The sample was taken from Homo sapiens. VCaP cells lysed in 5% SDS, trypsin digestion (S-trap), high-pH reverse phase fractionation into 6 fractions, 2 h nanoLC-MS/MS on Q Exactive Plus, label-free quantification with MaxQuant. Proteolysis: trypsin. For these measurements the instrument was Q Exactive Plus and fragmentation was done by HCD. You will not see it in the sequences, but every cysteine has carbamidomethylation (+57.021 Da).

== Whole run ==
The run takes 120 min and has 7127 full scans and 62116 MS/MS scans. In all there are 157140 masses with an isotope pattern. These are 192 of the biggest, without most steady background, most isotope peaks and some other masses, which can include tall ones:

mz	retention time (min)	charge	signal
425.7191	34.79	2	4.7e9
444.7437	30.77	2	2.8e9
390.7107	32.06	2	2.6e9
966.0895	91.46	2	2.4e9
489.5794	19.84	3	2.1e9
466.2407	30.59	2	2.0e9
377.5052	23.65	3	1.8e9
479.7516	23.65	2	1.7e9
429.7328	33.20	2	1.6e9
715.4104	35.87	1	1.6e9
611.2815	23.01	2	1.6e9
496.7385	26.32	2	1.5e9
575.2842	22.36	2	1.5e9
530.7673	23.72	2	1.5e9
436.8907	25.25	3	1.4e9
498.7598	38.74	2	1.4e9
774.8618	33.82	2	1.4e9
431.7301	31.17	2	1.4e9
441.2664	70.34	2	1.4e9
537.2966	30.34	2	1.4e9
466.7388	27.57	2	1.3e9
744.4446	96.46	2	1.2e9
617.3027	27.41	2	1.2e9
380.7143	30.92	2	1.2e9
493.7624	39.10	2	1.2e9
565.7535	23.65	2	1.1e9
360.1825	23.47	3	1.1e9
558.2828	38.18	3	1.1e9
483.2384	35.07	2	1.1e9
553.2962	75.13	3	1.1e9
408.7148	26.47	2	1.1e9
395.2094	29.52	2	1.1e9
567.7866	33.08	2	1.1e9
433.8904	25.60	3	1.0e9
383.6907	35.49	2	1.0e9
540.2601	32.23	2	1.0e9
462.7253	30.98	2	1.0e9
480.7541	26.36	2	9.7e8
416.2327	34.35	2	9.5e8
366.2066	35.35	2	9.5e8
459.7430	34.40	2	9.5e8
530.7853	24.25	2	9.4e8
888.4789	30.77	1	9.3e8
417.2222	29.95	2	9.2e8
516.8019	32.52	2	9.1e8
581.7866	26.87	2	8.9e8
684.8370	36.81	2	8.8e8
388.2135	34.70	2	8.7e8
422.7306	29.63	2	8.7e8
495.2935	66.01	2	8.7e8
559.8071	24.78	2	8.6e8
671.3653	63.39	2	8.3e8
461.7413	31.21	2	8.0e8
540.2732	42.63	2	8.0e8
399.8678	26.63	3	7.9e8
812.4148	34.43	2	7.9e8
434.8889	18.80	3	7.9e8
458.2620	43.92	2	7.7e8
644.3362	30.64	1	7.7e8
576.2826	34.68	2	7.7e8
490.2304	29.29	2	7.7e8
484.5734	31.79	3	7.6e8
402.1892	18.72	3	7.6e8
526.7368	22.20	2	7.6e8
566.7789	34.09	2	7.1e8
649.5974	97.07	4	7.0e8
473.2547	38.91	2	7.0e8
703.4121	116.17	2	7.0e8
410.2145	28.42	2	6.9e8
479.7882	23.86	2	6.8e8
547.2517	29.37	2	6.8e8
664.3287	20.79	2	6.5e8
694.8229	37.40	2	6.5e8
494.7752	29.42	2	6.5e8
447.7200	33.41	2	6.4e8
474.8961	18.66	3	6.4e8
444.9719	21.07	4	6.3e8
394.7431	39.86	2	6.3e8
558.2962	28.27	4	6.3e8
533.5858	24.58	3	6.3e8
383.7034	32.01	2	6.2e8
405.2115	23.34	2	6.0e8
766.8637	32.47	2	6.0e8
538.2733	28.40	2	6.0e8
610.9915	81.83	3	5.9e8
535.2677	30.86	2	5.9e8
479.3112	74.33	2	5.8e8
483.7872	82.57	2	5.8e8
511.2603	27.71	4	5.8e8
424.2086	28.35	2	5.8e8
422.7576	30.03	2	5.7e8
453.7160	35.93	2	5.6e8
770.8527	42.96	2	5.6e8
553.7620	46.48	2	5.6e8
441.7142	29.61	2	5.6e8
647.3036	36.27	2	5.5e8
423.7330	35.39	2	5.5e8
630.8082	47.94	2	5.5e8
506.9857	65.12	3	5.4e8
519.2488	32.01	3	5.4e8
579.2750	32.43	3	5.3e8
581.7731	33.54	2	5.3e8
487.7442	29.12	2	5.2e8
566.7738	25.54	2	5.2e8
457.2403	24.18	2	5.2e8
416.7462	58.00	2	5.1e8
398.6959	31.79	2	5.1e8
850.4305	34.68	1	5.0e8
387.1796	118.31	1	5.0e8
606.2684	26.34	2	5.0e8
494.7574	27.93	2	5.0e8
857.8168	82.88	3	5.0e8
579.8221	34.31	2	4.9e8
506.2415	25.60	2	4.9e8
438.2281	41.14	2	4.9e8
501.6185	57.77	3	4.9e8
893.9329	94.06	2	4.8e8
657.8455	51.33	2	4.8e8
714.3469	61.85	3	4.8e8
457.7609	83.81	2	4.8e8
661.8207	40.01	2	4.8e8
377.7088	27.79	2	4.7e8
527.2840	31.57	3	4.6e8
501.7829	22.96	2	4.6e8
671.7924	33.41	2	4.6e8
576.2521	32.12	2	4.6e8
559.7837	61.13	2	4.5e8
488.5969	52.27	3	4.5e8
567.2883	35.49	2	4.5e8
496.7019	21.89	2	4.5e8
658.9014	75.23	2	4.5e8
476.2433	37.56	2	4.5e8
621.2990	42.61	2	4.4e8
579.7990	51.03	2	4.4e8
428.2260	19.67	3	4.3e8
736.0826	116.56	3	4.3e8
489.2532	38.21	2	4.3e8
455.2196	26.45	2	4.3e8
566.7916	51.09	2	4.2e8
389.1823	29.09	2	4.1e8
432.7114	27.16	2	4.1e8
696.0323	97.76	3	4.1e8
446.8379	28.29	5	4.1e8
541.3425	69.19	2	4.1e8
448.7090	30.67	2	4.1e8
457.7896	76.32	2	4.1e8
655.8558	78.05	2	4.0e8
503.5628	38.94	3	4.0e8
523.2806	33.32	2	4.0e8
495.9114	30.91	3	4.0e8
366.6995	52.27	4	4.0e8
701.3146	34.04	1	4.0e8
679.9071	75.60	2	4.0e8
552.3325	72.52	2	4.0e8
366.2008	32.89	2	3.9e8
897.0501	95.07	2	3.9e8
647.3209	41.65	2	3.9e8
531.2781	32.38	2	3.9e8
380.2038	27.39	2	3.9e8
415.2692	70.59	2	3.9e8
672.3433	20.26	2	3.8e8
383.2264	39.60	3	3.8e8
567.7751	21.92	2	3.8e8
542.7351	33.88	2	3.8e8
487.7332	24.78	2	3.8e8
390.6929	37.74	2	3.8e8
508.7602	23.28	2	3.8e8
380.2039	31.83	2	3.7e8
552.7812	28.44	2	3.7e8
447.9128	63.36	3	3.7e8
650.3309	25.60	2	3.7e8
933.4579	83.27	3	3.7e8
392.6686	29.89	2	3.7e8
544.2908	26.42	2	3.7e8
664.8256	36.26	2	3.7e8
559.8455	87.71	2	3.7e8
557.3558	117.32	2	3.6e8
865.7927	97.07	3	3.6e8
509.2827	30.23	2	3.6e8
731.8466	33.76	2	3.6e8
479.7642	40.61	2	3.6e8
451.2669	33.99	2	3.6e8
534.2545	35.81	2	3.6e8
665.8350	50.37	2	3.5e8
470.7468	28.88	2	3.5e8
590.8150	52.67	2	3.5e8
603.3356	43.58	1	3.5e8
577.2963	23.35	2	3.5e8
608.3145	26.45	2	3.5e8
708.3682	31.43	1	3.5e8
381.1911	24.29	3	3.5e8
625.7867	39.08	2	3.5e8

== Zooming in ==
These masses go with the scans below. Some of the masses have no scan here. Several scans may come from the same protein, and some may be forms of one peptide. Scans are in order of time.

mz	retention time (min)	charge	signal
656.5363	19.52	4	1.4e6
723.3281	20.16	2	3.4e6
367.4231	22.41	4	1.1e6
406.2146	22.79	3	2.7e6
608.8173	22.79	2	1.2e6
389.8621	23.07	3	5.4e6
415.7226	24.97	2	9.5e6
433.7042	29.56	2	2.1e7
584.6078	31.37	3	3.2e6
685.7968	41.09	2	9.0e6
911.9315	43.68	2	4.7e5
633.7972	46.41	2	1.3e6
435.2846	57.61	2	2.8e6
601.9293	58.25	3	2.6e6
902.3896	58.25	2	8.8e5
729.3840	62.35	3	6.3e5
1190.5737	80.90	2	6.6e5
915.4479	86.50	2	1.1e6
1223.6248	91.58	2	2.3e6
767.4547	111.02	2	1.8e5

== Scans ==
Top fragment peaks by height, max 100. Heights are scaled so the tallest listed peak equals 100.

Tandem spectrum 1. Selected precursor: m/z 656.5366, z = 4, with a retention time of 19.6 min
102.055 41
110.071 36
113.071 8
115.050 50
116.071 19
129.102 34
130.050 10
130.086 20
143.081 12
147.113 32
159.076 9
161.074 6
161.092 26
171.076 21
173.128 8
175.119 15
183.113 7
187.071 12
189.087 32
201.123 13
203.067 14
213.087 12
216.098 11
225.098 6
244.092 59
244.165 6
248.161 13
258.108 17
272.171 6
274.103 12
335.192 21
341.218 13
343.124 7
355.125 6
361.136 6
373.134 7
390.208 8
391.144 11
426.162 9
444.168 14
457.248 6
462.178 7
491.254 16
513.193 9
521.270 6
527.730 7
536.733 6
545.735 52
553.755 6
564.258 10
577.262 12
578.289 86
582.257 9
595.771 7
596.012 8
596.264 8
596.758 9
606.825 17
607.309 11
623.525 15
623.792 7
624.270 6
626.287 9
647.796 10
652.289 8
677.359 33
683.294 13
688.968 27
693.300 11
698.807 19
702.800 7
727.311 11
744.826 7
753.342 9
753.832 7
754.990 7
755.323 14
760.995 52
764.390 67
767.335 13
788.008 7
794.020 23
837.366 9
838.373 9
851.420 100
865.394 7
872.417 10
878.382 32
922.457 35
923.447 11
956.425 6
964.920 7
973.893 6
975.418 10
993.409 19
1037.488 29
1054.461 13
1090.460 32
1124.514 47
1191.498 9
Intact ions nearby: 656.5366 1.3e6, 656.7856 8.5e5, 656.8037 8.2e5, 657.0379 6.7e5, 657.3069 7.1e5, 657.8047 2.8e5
Proposed peptides:
- GGEVTDHSVRDQDHPDGQENDSTK: confident, 99%
Source protein: ADP-ribose glycohydrolase MACROD2 (MACROD2, A1Z1Q3)
Annotated peaks:
m/z 102.055: imm. E
m/z 110.071: imm. H
m/z 115.050: b2
m/z 116.071: y2-NH3(2+)
m/z 129.102: y1-H2O
m/z 130.086: y1-NH3
m/z 147.113: y1
m/z 216.098: a3
m/z 244.092: b3
m/z 248.161: y2
m/z 335.192: y3
m/z 536.733: y10-H2O(2+)
m/z 545.735: y10(2+)
m/z 564.258: y5
m/z 577.262: b11(2+)
m/z 688.968: y18(3+)
m/z 693.300: y6
m/z 698.807: b13(2+)
m/z 727.311: y19(3+)
m/z 760.995: y20(3+)
m/z 767.335: b14(2+)
m/z 794.020: y21(3+)
m/z 878.382: y8
m/z 993.409: y9
m/z 1090.460: y10

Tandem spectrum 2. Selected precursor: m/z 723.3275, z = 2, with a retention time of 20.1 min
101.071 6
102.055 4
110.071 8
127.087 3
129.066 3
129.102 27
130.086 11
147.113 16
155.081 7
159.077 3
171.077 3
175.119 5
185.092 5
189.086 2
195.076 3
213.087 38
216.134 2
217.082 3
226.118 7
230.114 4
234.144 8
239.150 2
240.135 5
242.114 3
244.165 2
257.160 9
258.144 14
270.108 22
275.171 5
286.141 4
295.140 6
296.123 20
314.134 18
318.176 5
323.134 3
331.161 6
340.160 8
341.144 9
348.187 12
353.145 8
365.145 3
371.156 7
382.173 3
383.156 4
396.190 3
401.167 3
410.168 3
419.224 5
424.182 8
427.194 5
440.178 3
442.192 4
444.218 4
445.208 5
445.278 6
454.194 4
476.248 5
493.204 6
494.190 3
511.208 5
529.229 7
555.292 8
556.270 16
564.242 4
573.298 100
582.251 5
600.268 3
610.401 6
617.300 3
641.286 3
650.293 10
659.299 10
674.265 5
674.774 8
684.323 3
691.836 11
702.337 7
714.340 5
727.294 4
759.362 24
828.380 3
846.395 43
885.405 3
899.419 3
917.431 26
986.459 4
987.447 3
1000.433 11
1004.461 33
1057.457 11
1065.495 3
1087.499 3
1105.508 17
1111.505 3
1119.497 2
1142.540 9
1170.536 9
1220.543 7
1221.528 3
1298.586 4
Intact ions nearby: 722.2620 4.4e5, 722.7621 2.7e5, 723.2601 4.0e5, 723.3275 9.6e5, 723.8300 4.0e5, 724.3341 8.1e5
Proposed peptides:
- AGPDTSASGEPGANSK: confident, 99%
Source protein: Sphingomyelin phosphodiesterase 3 (SMPD3, Q9NY59)
Annotated peaks:
m/z 101.071: a2
m/z 102.055: imm. E
m/z 127.087: internal GP-CO
m/z 129.066: b2
m/z 129.102: y1-H2O
m/z 130.086: y1-NH3
m/z 147.113: y1
m/z 155.081: internal GP
m/z 159.077: internal SA
m/z 171.077: internal TS-H2O
m/z 185.092: internal PD-CO
m/z 189.086: internal TS
m/z 213.087: internal PD
m/z 216.134: y2-H2O
m/z 217.082: internal DT
m/z 226.118: b3
m/z 234.144: y2
m/z 270.108: internal GPD
m/z 296.123: internal PDT-H2O
m/z 314.134: internal PDT
m/z 323.134: b4-H2O
m/z 331.161: y3-NH3
m/z 340.160: internal PGAN
m/z 341.144: b4
m/z 348.187: y3
m/z 371.156: internal GPDT
m/z 401.167: internal PDTS
m/z 419.224: y4
m/z 424.182: b5-H2O
m/z 427.194: internal PGANS
m/z 442.192: b5
m/z 476.248: y5
m/z 511.208: b6-H2O
m/z 529.229: b6
m/z 555.292: y6-H2O
m/z 556.270: y6-NH3
m/z 573.298: y6
m/z 582.251: b7-H2O
m/z 600.268: b7
m/z 650.293: y14-H2O(2+)
m/z 659.299: y14(2+)
m/z 684.323: y7-H2O
m/z 702.337: y7
m/z 759.362: y8
m/z 828.380: y9-H2O
m/z 846.395: y9
m/z 899.419: y10-H2O
m/z 917.431: y10
m/z 986.459: y11-H2O
m/z 987.447: y11-NH3
m/z 1004.461: y11
m/z 1087.499: y12-H2O
m/z 1105.508: y12
m/z 1220.543: y13

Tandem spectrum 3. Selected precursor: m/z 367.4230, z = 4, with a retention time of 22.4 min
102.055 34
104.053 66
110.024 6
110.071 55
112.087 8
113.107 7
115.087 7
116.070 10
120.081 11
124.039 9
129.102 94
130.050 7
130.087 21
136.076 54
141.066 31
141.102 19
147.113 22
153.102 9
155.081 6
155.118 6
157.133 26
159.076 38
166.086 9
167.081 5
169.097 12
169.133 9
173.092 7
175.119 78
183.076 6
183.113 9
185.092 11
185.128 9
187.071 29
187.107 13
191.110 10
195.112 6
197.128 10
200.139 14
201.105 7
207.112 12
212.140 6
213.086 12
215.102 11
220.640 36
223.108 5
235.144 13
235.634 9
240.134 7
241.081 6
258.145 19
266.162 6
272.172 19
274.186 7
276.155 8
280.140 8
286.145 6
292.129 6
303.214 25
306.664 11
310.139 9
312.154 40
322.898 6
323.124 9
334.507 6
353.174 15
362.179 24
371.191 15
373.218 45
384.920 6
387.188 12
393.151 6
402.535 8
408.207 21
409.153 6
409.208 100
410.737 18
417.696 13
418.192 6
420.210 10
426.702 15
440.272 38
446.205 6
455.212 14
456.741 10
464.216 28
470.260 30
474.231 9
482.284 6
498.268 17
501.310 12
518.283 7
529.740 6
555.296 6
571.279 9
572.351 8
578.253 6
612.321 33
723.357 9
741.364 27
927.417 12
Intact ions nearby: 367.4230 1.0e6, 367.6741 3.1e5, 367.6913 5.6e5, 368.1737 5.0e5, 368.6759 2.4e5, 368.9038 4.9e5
Proposed peptides:
- VDPPMGEEGN(+0.98)HKR: confident, 99%
Source protein: La-related protein 1 (LARP1, Q6PKG0)
Annotated peaks:
m/z 102.055: imm. E
m/z 104.053: imm. M
m/z 110.071: imm. H
m/z 112.087: imm. R-NH3
m/z 175.119: y1
m/z 187.107: a2
m/z 215.102: b2
m/z 220.640: y3(2+)
m/z 303.214: y2
m/z 306.664: y5(2+)
m/z 310.139: internal DPP
m/z 312.154: b3
m/z 362.179: y6-H2O(2+)
m/z 409.208: b4
m/z 418.192: y11(3+)
m/z 426.702: y7-H2O(2+)
m/z 440.272: y3
m/z 455.212: y8-H2O(2+)
m/z 464.216: y8(2+)
m/z 529.740: y9(2+)
m/z 555.296: y4
m/z 612.321: y5
m/z 723.357: y6-H2O
m/z 741.364: y6
m/z 927.417: y8

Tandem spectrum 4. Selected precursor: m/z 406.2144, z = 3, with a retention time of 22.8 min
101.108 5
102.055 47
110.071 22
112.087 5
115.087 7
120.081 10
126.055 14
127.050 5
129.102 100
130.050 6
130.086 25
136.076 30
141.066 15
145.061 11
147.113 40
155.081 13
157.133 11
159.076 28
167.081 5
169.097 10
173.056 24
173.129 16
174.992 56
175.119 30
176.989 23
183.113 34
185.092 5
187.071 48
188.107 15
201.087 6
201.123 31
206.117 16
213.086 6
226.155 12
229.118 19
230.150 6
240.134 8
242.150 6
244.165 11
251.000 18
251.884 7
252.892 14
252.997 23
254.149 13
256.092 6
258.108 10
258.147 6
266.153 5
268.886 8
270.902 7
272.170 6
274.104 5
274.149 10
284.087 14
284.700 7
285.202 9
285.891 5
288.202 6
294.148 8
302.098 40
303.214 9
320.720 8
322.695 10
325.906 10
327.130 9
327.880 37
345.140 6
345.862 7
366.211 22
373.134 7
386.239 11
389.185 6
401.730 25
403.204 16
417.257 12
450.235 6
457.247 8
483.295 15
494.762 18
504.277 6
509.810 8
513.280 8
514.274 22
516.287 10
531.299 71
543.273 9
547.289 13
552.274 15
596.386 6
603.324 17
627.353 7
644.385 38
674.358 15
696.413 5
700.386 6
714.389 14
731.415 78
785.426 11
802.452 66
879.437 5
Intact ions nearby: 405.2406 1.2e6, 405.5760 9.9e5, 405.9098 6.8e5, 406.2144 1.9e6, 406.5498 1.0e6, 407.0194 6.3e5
Proposed peptides:
- LDGEASINNRK: confident, 99%
Source protein: Activator of 90 kDa heat shock protein ATPase homolog 1 (AHSA1, O95433)
Annotated peaks:
m/z 101.108: imm. K
m/z 102.055: imm. E
m/z 112.087: imm. R-NH3
m/z 129.102: y1-H2O
m/z 130.086: y1-NH3
m/z 147.113: y1
m/z 201.123: a2
m/z 229.118: b2
m/z 258.108: internal GEA
m/z 258.147: a3
m/z 266.153: y4(2+)
m/z 284.087: internal DGE-H2O
m/z 285.202: y2-H2O
m/z 302.098: internal DGE
m/z 303.214: y2
m/z 322.695: y5(2+)
m/z 345.140: internal GEAS
m/z 366.211: y6(2+)
m/z 373.134: internal DGEA
m/z 401.730: y7(2+)
m/z 417.257: y3
m/z 457.247: y8-H2O(2+)
m/z 494.762: y9(2+)
m/z 514.274: y4-NH3
m/z 531.299: y4
m/z 543.273: y10-H2O(2+)
m/z 552.274: y10(2+)
m/z 627.353: y5-NH3
m/z 644.385: y5
m/z 714.389: y6-NH3
m/z 731.415: y6
m/z 785.426: y7-NH3
m/z 802.452: y7

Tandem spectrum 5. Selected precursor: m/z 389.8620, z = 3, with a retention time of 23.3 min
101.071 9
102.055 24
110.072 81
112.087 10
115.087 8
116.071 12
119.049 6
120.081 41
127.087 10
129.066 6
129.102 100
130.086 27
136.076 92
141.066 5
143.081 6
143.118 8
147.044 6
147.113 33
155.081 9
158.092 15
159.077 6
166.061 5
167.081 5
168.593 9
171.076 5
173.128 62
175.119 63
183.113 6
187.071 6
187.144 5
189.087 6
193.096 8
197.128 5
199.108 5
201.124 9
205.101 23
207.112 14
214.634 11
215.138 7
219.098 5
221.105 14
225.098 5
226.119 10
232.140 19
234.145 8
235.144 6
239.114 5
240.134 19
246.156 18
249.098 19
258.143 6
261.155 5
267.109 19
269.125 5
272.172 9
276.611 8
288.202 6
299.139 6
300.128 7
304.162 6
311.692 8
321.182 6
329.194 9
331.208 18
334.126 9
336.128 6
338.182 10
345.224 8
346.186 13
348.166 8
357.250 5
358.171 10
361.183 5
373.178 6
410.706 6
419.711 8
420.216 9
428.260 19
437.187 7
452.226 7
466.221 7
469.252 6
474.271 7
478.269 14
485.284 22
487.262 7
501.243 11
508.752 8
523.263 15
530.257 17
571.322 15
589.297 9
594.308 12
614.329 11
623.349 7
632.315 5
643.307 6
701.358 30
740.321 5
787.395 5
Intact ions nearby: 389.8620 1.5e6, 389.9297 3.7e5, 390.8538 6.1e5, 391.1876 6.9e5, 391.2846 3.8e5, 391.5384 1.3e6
Proposed peptides:
- SLEHSEGPVGR: confident, 99%
Source protein: Solute carrier family 38 member 10 (SLC38A10, Q9HBR0)
Annotated peaks:
m/z 102.055: imm. E
m/z 110.072: imm. H
m/z 112.087: imm. R-NH3
m/z 158.092: y1-NH3
m/z 173.128: a2
m/z 175.119: y1
m/z 183.113: b2-H2O
m/z 201.124: b2
m/z 214.634: y4(2+)
m/z 215.138: y4(2+) iso1
m/z 232.140: y2
m/z 331.208: y3
m/z 410.706: y8-H2O(2+)
m/z 419.711: y8(2+)
m/z 428.260: y4
m/z 485.284: y5
m/z 614.329: y6
m/z 701.358: y7
m/z 740.321: b7

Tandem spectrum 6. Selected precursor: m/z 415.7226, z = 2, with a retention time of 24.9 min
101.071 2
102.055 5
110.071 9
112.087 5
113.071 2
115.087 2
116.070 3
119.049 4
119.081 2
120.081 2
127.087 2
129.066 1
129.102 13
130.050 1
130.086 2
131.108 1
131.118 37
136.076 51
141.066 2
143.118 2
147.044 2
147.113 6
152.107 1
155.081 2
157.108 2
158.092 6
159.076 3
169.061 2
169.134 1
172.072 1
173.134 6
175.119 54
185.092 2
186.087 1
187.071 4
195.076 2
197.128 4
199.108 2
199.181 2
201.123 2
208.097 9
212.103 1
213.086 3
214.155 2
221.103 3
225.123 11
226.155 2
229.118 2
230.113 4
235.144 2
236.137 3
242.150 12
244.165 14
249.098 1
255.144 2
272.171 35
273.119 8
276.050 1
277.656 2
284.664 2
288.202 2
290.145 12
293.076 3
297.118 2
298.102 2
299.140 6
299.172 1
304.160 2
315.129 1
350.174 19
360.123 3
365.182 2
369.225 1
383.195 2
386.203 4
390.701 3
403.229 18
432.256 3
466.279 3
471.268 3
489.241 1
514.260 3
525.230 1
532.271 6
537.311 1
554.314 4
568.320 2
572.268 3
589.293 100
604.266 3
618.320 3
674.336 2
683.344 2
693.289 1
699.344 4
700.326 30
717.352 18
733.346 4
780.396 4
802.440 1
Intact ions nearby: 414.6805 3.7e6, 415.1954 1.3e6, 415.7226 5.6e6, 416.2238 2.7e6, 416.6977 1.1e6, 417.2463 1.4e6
Proposed peptides:
- LQGEIDR: likely, 65%
- LQGELDR: unlikely, 30%
Source protein: CCR4-NOT transcription complex subunit 3 (CNOT3, O75175) (or a close relative)
Annotated peaks (top candidate):
m/z 101.071: imm. Q
m/z 102.055: imm. E
m/z 112.087: imm. R-NH3
m/z 157.108: y1-H2O
m/z 158.092: y1-NH3
m/z 159.076: internal GE-CO
m/z 169.061: internal GE-H2O
m/z 175.119: y1
m/z 186.087: internal QG
m/z 187.071: internal GE
m/z 201.123: internal ID-CO
m/z 214.155: a2
m/z 225.123: b2-NH3
m/z 229.118: internal ID
m/z 242.150: b2
m/z 273.119: y2-NH3
m/z 290.145: y2
m/z 297.118: internal QGE-H2O
m/z 299.172: b3
m/z 315.129: internal QGE
m/z 350.174: y6-H2O(2+)
m/z 386.203: y3-NH3
m/z 403.229: y3
m/z 514.260: y4-H2O
m/z 532.271: y4
m/z 572.268: y5-NH3
m/z 589.293: y5
m/z 699.344: y6-H2O
m/z 700.326: y6-NH3
m/z 717.352: y6

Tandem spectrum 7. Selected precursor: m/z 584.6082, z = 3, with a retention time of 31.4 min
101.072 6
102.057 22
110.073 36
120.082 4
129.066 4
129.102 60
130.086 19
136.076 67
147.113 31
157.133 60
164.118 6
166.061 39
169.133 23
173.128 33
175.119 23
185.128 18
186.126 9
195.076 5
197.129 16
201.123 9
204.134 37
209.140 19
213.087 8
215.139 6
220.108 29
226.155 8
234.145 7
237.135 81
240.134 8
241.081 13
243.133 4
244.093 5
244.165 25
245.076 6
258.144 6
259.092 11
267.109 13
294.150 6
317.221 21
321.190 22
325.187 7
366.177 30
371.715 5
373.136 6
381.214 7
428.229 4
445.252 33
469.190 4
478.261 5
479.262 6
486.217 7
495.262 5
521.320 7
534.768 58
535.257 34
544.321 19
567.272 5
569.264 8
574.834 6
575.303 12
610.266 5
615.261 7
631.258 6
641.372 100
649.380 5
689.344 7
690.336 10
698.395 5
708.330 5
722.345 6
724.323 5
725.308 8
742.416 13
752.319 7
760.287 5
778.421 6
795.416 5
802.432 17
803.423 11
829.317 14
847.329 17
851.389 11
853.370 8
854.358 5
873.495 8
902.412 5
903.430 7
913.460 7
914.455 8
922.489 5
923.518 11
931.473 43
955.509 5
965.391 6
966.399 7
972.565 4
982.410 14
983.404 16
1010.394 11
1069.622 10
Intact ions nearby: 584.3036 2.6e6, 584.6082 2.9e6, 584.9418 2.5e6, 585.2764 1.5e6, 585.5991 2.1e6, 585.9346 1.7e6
Proposed peptides:
- KEEEDESYTPVQAAR: confident, 99%
Source protein: Zinc finger protein 445 (ZNF445, P59923)
Annotated peaks:
m/z 136.076: imm. Y
m/z 175.119: y1
m/z 240.134: b2-H2O
m/z 258.144: b2
m/z 321.190: y6(2+)
m/z 325.187: internal PVQ
m/z 371.715: y7(2+)
m/z 428.229: y4-NH3
m/z 445.252: y4
m/z 544.321: y5
m/z 631.258: b5
m/z 641.372: y6
m/z 742.416: y7
m/z 829.317: b7-H2O
m/z 847.329: b7
m/z 1010.394: b8

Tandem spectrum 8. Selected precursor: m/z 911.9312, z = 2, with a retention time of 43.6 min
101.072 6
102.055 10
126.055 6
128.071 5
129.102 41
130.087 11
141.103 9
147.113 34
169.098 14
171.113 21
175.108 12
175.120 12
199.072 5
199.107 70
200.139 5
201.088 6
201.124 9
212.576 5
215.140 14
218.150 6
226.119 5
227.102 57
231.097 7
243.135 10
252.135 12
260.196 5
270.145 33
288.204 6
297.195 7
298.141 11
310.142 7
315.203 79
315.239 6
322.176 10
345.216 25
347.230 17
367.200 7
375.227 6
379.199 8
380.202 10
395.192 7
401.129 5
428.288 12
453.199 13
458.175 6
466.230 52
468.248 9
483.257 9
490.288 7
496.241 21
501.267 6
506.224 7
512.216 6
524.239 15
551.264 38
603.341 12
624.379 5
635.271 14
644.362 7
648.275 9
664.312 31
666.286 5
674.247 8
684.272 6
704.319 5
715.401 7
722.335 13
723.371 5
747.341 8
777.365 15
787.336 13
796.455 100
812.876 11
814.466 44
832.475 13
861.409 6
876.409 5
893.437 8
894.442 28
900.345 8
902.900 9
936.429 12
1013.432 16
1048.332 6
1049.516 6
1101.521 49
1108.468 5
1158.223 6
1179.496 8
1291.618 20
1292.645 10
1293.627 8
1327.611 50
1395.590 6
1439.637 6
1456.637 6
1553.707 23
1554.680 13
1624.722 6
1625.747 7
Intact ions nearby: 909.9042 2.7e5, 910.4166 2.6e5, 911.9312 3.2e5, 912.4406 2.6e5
Proposed peptides:
- TPAPEPEPCEASELPAK: confident, 99%
Source protein: Cip1-interacting zinc finger protein (CIZ1, Q9ULV3)
Annotated peaks:
m/z 102.055: imm. E
m/z 129.102: y1-H2O
m/z 130.087: y1-NH3
m/z 141.103: internal PA-CO
m/z 147.113: y1
m/z 169.098: internal PA
m/z 171.113: a2
m/z 199.107: b2
m/z 200.139: y2-H2O
m/z 201.088: internal EA
m/z 201.124: y2-NH3
m/z 215.140: internal EL-CO
m/z 218.150: y2
m/z 227.102: internal PE
m/z 243.135: internal EL
m/z 252.135: b3-H2O
m/z 270.145: b3
m/z 297.195: y3-H2O
m/z 298.141: internal APE
m/z 315.203: y3
m/z 367.200: b4
m/z 395.192: internal PAPE
m/z 428.288: y4
m/z 453.199: internal PEPE
m/z 468.248: a5
m/z 496.241: b5
m/z 551.264: y10(2+)
m/z 644.362: y6
m/z 664.312: y12(2+)
m/z 674.247: internal PCEASE
m/z 704.319: b7-H2O
m/z 715.401: y7
m/z 722.335: b7
m/z 777.365: y14(2+)
m/z 812.876: y15(2+)
m/z 861.409: y16(2+)
m/z 1101.521: y10
m/z 1108.468: b10
m/z 1179.496: b11
m/z 1327.611: y12
m/z 1395.590: b13
m/z 1439.637: y13-NH3
m/z 1456.637: y13
m/z 1553.707: y14
m/z 1624.722: y15

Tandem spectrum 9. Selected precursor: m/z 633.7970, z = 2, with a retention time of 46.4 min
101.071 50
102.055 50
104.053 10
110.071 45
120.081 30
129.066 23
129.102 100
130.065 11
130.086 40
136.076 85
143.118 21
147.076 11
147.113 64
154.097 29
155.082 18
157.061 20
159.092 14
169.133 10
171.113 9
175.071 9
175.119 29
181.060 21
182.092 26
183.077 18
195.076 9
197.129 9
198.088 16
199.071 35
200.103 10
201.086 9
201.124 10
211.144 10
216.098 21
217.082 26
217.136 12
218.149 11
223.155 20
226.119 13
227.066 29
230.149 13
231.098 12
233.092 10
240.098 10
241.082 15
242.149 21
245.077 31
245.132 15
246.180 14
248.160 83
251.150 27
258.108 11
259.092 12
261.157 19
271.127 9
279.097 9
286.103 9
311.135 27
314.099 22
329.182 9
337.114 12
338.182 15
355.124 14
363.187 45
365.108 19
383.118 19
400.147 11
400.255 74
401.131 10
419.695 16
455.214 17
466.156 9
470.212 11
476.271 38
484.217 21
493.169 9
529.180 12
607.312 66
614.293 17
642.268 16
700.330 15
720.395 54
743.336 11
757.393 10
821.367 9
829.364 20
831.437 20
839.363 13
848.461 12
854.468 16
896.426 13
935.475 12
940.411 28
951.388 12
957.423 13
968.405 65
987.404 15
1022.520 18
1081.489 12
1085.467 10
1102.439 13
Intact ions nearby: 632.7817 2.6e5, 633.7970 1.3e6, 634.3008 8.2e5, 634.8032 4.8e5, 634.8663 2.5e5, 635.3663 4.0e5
Proposed peptides:
- EDSSQLMLDTK: confident, 99%
Source protein: Unconventional myosin-Vc (MYO5C, Q9NQX4)
Annotated peaks:
m/z 101.071: imm. Q
m/z 102.055: a1
m/z 104.053: imm. M
m/z 129.102: y1-H2O
m/z 130.086: y1-NH3
m/z 147.113: y1
m/z 217.082: a2
m/z 227.066: b2-H2O
m/z 230.149: y2-H2O
m/z 245.077: b2
m/z 248.160: y2
m/z 314.099: b3-H2O
m/z 329.182: internal SQL
m/z 363.187: y3
m/z 401.131: b4-H2O
m/z 476.271: y4
m/z 607.312: y5
m/z 642.268: b6-H2O
m/z 720.395: y6
m/z 848.461: y7
m/z 1022.520: y9

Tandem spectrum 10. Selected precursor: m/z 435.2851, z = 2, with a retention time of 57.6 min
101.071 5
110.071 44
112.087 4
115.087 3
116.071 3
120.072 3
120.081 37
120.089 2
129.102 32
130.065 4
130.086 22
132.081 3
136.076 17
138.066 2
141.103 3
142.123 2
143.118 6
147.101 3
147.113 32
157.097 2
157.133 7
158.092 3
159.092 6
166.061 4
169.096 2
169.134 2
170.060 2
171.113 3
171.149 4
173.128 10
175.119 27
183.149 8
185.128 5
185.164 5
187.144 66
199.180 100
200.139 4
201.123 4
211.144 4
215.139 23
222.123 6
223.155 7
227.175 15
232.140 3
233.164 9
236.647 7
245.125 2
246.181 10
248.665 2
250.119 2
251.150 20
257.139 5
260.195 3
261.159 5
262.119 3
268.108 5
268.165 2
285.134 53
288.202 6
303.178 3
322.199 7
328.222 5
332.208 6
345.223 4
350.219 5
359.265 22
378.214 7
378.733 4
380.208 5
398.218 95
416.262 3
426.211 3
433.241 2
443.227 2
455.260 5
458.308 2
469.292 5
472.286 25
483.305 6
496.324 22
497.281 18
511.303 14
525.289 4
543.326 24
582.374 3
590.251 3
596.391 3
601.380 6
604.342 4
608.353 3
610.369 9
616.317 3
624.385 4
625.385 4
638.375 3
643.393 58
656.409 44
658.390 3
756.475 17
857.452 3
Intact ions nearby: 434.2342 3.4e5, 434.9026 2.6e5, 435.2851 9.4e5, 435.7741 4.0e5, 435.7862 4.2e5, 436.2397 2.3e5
Proposed peptides:
- LLFHLVK: likely, 65%
- LIFHLVK: unlikely, 35%
Source protein: NADH dehydrogenase [ubiquinone] 1 alpha subcomplex subunit 9, mitochondrial (NDUFA9, Q16795) (or a close relative)
Annotated peaks (top candidate):
m/z 110.071: imm. H
m/z 120.081: imm. F
m/z 129.102: y1-H2O
m/z 130.086: y1-NH3
m/z 147.113: y1
m/z 199.180: a2
m/z 227.175: b2
m/z 246.181: y2
m/z 248.665: y4(2+)
m/z 322.199: y5(2+)
m/z 350.219: internal HLV
m/z 359.265: y3
m/z 398.218: internal LFH
m/z 483.305: a4
m/z 496.324: y4
m/z 511.303: b4
m/z 596.391: a5
m/z 624.385: b5
m/z 643.393: y5
m/z 756.475: y6

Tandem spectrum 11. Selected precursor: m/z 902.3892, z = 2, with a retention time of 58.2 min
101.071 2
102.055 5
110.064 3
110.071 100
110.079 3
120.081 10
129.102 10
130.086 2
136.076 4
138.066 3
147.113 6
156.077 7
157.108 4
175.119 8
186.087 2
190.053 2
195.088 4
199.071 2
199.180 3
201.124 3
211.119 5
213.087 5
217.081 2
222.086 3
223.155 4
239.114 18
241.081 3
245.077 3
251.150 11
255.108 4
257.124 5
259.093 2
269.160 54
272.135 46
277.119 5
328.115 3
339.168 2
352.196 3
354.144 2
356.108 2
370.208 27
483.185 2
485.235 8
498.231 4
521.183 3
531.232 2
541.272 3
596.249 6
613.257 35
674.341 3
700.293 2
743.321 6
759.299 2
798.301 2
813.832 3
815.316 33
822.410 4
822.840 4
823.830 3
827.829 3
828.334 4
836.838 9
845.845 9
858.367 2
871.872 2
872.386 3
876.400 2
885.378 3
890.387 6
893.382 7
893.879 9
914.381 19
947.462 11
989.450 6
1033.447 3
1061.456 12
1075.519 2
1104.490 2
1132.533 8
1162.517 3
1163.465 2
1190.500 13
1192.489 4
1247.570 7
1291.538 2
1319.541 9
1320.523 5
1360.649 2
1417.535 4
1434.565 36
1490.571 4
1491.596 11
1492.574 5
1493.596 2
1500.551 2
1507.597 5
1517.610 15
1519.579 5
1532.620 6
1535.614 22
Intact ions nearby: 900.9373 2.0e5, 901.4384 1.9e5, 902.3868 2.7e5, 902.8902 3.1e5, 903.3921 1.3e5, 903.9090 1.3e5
Proposed peptides:
- RDPEDSDVFEEDTHL: confident, 99%
Source protein: Podocalyxin-like protein 2 (PODXL2, Q9NZ53)
Annotated peaks:
m/z 102.055: imm. E
m/z 110.071: imm. H
m/z 120.081: imm. F
m/z 199.071: internal DT-H2O
m/z 211.119: internal TH-CO
m/z 213.087: internal DP
m/z 217.081: internal DT
m/z 239.114: internal TH
m/z 241.081: internal EE-H2O
m/z 245.077: internal ED
m/z 251.150: y2-H2O
m/z 255.108: b2-NH3
m/z 259.093: internal EE
m/z 269.160: y2
m/z 272.135: b2
m/z 277.119: internal FE
m/z 352.196: y3-H2O
m/z 370.208: y3
m/z 483.185: internal EDTH
m/z 485.235: y4
m/z 498.231: b4
m/z 531.232: b9(2+)
m/z 613.257: b5
m/z 700.293: b6
m/z 743.321: y6
m/z 759.299: b13-H2O(2+)
m/z 815.316: b7
m/z 827.829: b14-H2O(2+)
m/z 828.334: b14-H2O(2+) iso1
m/z 836.838: b14(2+)
m/z 872.386: y7-H2O
m/z 890.387: y7
m/z 893.382: precursor-H2O(2+)
m/z 893.879: precursor-NH3(2+)
m/z 914.381: b8
m/z 989.450: y8
m/z 1061.456: b9
m/z 1104.490: y9
m/z 1190.500: b10
m/z 1291.538: a11
m/z 1319.541: b11
m/z 1417.535: b12-NH3
m/z 1434.565: b12
m/z 1517.610: b13-H2O
m/z 1535.614: b13

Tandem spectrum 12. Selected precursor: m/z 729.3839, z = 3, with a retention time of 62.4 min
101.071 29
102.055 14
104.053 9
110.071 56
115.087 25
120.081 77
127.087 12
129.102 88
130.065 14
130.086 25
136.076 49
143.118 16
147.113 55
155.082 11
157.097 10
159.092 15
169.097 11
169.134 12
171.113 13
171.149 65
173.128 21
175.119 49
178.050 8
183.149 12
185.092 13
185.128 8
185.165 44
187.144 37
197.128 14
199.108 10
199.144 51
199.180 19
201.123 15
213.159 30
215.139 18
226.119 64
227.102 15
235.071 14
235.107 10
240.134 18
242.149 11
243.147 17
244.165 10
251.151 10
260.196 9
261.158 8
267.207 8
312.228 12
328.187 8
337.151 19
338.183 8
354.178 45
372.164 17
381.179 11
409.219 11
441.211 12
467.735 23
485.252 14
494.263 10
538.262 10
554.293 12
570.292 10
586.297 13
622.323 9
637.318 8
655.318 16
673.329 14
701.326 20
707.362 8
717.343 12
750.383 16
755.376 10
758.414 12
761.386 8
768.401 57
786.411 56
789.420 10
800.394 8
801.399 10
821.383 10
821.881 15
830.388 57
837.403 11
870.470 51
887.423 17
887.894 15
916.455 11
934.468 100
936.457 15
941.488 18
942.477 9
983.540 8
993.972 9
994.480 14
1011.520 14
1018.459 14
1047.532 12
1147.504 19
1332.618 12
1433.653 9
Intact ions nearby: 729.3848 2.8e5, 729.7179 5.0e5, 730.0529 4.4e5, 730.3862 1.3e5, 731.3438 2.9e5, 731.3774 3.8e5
Proposed peptides:
- FSHLTSLPQQLPSQQLM(+15.99)SK: confident, 99%
Source protein: La-related protein 1 (LARP1, Q6PKG0)
Annotated peaks:
m/z 101.071: imm. Q
m/z 104.053: imm. M
m/z 110.071: imm. H
m/z 120.081: imm. F
m/z 129.102: y1-H2O
m/z 130.086: y1-NH3
m/z 147.113: y1
m/z 235.107: b2
m/z 338.183: internal SHL
m/z 354.178: internal PQQ
m/z 372.164: b3
m/z 381.179: y3
m/z 441.211: internal PSQQ
m/z 467.735: y8(2+)
m/z 485.252: b4
m/z 494.263: y4
m/z 554.293: internal PSQQL
m/z 570.292: b10(2+)
m/z 586.297: b5
m/z 622.323: y5
m/z 655.318: b6-H2O
m/z 673.329: b6
m/z 701.326: internal PSQQLM(+15.99)
m/z 750.383: y6
m/z 758.414: a7
m/z 768.401: b7-H2O
m/z 786.411: b7
m/z 837.403: y7
m/z 870.470: y8-CH4SO
m/z 916.455: y8-H2O
m/z 934.468: y8
m/z 994.480: b9-NH3
m/z 1011.520: b9
m/z 1047.532: y9

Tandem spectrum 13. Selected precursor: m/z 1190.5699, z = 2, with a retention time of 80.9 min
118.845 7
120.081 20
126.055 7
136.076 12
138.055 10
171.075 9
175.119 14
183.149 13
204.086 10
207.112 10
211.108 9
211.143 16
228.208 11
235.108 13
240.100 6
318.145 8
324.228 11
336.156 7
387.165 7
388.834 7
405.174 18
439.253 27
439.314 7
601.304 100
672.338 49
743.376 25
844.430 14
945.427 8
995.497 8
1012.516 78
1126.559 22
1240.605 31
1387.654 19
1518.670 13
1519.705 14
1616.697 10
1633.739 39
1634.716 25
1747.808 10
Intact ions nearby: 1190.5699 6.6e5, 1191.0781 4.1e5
Proposed peptides:
- AYTSPLIDMFNNPATAAPNSQR picked at isotope +1: unlikely, 25%
- AYTSPLIDMFN(+0.98)NPATAAPNSQR: unlikely, 5%
Source protein: BAR/IMD domain-containing adapter protein 2-like 1 (BAIAP2L1, Q9UHR4), if the peptide is right
Annotated peaks (top candidate):
m/z 120.081: imm. F
m/z 136.076: imm. Y
m/z 175.119: y1
m/z 183.149: internal PL-CO
m/z 207.112: a2
m/z 211.143: internal PL
m/z 235.108: b2
m/z 318.145: b3-H2O
m/z 324.228: internal PLI
m/z 336.156: b3
m/z 405.174: b4-H2O
m/z 439.253: internal PLID
m/z 601.304: y5
m/z 672.338: y6
m/z 743.376: y7
m/z 844.430: y8
m/z 995.497: y10-NH3
m/z 1012.516: y10
m/z 1126.559: y11
m/z 1240.605: y12
m/z 1387.654: y13
m/z 1616.697: y15-NH3
m/z 1633.739: y15

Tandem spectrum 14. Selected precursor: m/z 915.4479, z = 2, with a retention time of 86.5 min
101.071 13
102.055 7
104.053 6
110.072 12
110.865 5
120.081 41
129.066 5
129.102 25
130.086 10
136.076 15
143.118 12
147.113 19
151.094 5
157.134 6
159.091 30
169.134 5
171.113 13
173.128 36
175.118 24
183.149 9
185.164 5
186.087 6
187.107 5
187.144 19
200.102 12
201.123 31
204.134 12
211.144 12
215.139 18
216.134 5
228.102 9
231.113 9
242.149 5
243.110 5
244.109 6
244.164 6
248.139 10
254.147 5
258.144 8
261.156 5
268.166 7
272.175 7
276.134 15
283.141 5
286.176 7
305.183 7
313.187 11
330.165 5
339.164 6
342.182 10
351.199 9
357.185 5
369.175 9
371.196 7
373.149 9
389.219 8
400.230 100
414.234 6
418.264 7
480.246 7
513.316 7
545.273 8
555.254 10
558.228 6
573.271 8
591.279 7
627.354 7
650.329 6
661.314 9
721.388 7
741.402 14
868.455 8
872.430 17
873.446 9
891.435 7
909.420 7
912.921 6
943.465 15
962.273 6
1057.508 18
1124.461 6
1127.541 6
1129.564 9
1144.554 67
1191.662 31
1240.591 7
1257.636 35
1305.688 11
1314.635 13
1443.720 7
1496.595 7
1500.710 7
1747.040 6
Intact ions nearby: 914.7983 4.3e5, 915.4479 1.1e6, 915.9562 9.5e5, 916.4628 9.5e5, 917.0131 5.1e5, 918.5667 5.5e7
Proposed peptides:
- SLEGWLSNAMNNIPQR: probable, 90%
Source protein: Transcription factor RFX3 (RFX3, P48380)
Annotated peaks:
m/z 101.071: imm. Q
m/z 102.055: imm. E
m/z 104.053: imm. M
m/z 159.091: imm. W
m/z 173.128: a2
m/z 175.118: y1
m/z 183.149: internal IP-CO
m/z 186.087: internal NA
m/z 201.123: b2
m/z 211.144: internal IP
m/z 244.109: internal GW
m/z 330.165: b3
m/z 369.175: b4-H2O
m/z 373.149: internal EGW
m/z 400.230: y3
m/z 513.316: y4
m/z 545.273: a5
m/z 555.254: b5-H2O
m/z 573.271: b5
m/z 627.354: y5
m/z 741.402: y6
m/z 872.430: y7
m/z 943.465: y8
m/z 1057.508: y9
m/z 1127.541: y10-NH3
m/z 1144.554: y10
m/z 1240.591: y11-NH3
m/z 1257.636: y11
m/z 1443.720: y12
m/z 1500.710: y13
Further peaks fit a co-eluting peptide: QFLQGQNFFLQEFGK [z=2] - y1 147.113, y2 204.134, b2 276.134, y3 351.199, b3 389.219, y4 480.246, y6 721.388, y7 868.455, y9 1129.564

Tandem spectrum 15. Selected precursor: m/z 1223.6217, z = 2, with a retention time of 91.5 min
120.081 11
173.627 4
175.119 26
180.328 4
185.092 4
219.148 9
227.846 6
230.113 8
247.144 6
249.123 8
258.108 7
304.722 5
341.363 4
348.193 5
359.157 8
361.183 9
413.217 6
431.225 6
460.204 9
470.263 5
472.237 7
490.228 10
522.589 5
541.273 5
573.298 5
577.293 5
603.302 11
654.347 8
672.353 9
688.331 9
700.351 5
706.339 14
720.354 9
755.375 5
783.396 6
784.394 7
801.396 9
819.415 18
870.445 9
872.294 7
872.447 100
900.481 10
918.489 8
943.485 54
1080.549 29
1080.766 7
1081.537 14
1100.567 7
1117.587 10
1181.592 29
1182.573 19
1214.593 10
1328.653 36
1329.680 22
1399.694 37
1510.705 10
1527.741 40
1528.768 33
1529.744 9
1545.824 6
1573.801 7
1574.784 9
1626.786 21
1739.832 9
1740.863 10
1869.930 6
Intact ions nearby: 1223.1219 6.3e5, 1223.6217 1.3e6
Proposed peptides:
- VFTTQELVQAFTHAPATLEADR picked at isotope +1: probable, 90%
Source protein: Activator of 90 kDa heat shock protein ATPase homolog 1 (AHSA1, O95433)
Annotated peaks:
m/z 120.081: imm. F
m/z 175.119: y1
m/z 219.148: a2
m/z 230.113: internal TQ
m/z 247.144: b2
m/z 249.123: internal FT
m/z 258.108: internal QE
m/z 348.193: b3
m/z 359.157: internal TQE
m/z 361.183: y3
m/z 431.225: b4-H2O
m/z 460.204: internal TTQE
m/z 470.263: internal QELV
m/z 472.237: internal TQEL
m/z 490.228: y4
m/z 577.293: b5
m/z 603.302: y5
m/z 688.331: b6-H2O
m/z 700.351: y13(2+)
m/z 706.339: b6
m/z 755.375: y14-H2O(2+)
m/z 819.415: b7
m/z 870.445: y16(2+)
m/z 872.447: y8
m/z 900.481: b8-H2O
m/z 918.489: b8
m/z 943.485: y9
m/z 1080.549: y10
m/z 1100.567: b10-NH3
m/z 1117.587: b10
m/z 1181.592: y11
m/z 1214.593: precursor-NH3(2+)
m/z 1328.653: y12
m/z 1399.694: y13
m/z 1510.705: y14-NH3
m/z 1527.741: y14
m/z 1573.801: b14

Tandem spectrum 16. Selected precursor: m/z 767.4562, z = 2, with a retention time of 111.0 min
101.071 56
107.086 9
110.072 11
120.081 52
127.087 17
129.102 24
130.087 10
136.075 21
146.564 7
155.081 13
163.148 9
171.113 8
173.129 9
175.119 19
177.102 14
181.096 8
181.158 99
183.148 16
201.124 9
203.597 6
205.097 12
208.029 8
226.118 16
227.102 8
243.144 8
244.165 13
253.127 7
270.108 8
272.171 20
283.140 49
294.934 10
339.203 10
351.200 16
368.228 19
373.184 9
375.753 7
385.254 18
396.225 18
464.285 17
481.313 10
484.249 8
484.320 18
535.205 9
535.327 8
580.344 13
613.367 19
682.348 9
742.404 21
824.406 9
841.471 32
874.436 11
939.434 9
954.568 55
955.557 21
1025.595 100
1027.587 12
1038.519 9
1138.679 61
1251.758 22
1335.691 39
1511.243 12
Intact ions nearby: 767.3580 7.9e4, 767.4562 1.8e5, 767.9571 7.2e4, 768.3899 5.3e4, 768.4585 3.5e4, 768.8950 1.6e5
Proposed peptides:
- GPQLLALVEEVLPR: confident, 99%
Source protein: Podocalyxin-like protein 2 (PODXL2, Q9NZ53)
Annotated peaks:
m/z 101.071: imm. Q
m/z 127.087: a2
m/z 155.081: b2
m/z 175.119: y1
m/z 226.118: internal PQ
m/z 272.171: y2
m/z 283.140: b3
m/z 339.203: internal PQL
m/z 368.228: y3-NH3
m/z 385.254: y3
m/z 396.225: b4
m/z 484.320: y4
m/z 580.344: b6
m/z 613.367: y5
m/z 742.404: y6
m/z 841.471: y7
m/z 954.568: y8
m/z 1025.595: y9
m/z 1138.679: y10
m/z 1251.758: y11

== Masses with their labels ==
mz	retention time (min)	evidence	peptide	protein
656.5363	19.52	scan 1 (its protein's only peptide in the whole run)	GGEVTDHSVRDQDHPDGQENDSTK	MACROD2 (rests on one peptide)
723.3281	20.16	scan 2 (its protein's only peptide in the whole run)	AGPDTSASGEPGANSK	SMPD3 (rests on one peptide)
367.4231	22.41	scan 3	VDPPMGEEGN(+0.98)HKR	LARP1
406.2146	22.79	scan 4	LDGEASINNRK	AHSA1
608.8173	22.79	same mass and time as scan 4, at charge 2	LDGEASINNRK	AHSA1
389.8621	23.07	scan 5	SLEHSEGPVGR	SLC38A10
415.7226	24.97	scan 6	LQGEIDR (I or L uncertain)	CNOT3 (or a close relative)
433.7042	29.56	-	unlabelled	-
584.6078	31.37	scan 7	KEEEDESYTPVQAAR	ZNF445
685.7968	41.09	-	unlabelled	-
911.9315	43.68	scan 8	TPAPEPEPCEASELPAK	CIZ1
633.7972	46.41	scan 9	EDSSQLMLDTK	MYO5C
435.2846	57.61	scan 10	LLFHLVK (I or L uncertain)	NDUFA9 (or a close relative)
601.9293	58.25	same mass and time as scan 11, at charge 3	RDPEDSDVFEEDTHL	PODXL2
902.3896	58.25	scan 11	RDPEDSDVFEEDTHL	PODXL2
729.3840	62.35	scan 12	FSHLTSLPQQLPSQQLM(+15.99)SK	LARP1
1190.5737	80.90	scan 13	AYTSPLIDMFNNPATAAPNSQR picked at isotope +1 (only a guess)	BAIAP2L1, if the peptide is right
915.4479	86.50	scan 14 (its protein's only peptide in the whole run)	SLEGWLSNAMNNIPQR	RFX3 (rests on one peptide)
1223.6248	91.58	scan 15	VFTTQELVQAFTHAPATLEADR picked at isotope +1	AHSA1
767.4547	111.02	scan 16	GPQLLALVEEVLPR	PODXL2

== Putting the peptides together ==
- Scans 3 and 12: 2 peptides of La-related protein 1 (LARP1, Q6PKG0). These scans cover residues 579-597 and 1026-1038 of its 1096 residues.
- Scans 4 and 15: 2 peptides of Activator of 90 kDa heat shock protein ATPase homolog 1 (AHSA1, O95433). These scans cover residues 64-74 and 225-246 of its 338 residues.
- Scans 11 and 16: 2 peptides of Podocalyxin-like protein 2 (PODXL2, Q9NZ53). These scans cover residues 410-423 and 591-605 of its 605 residues.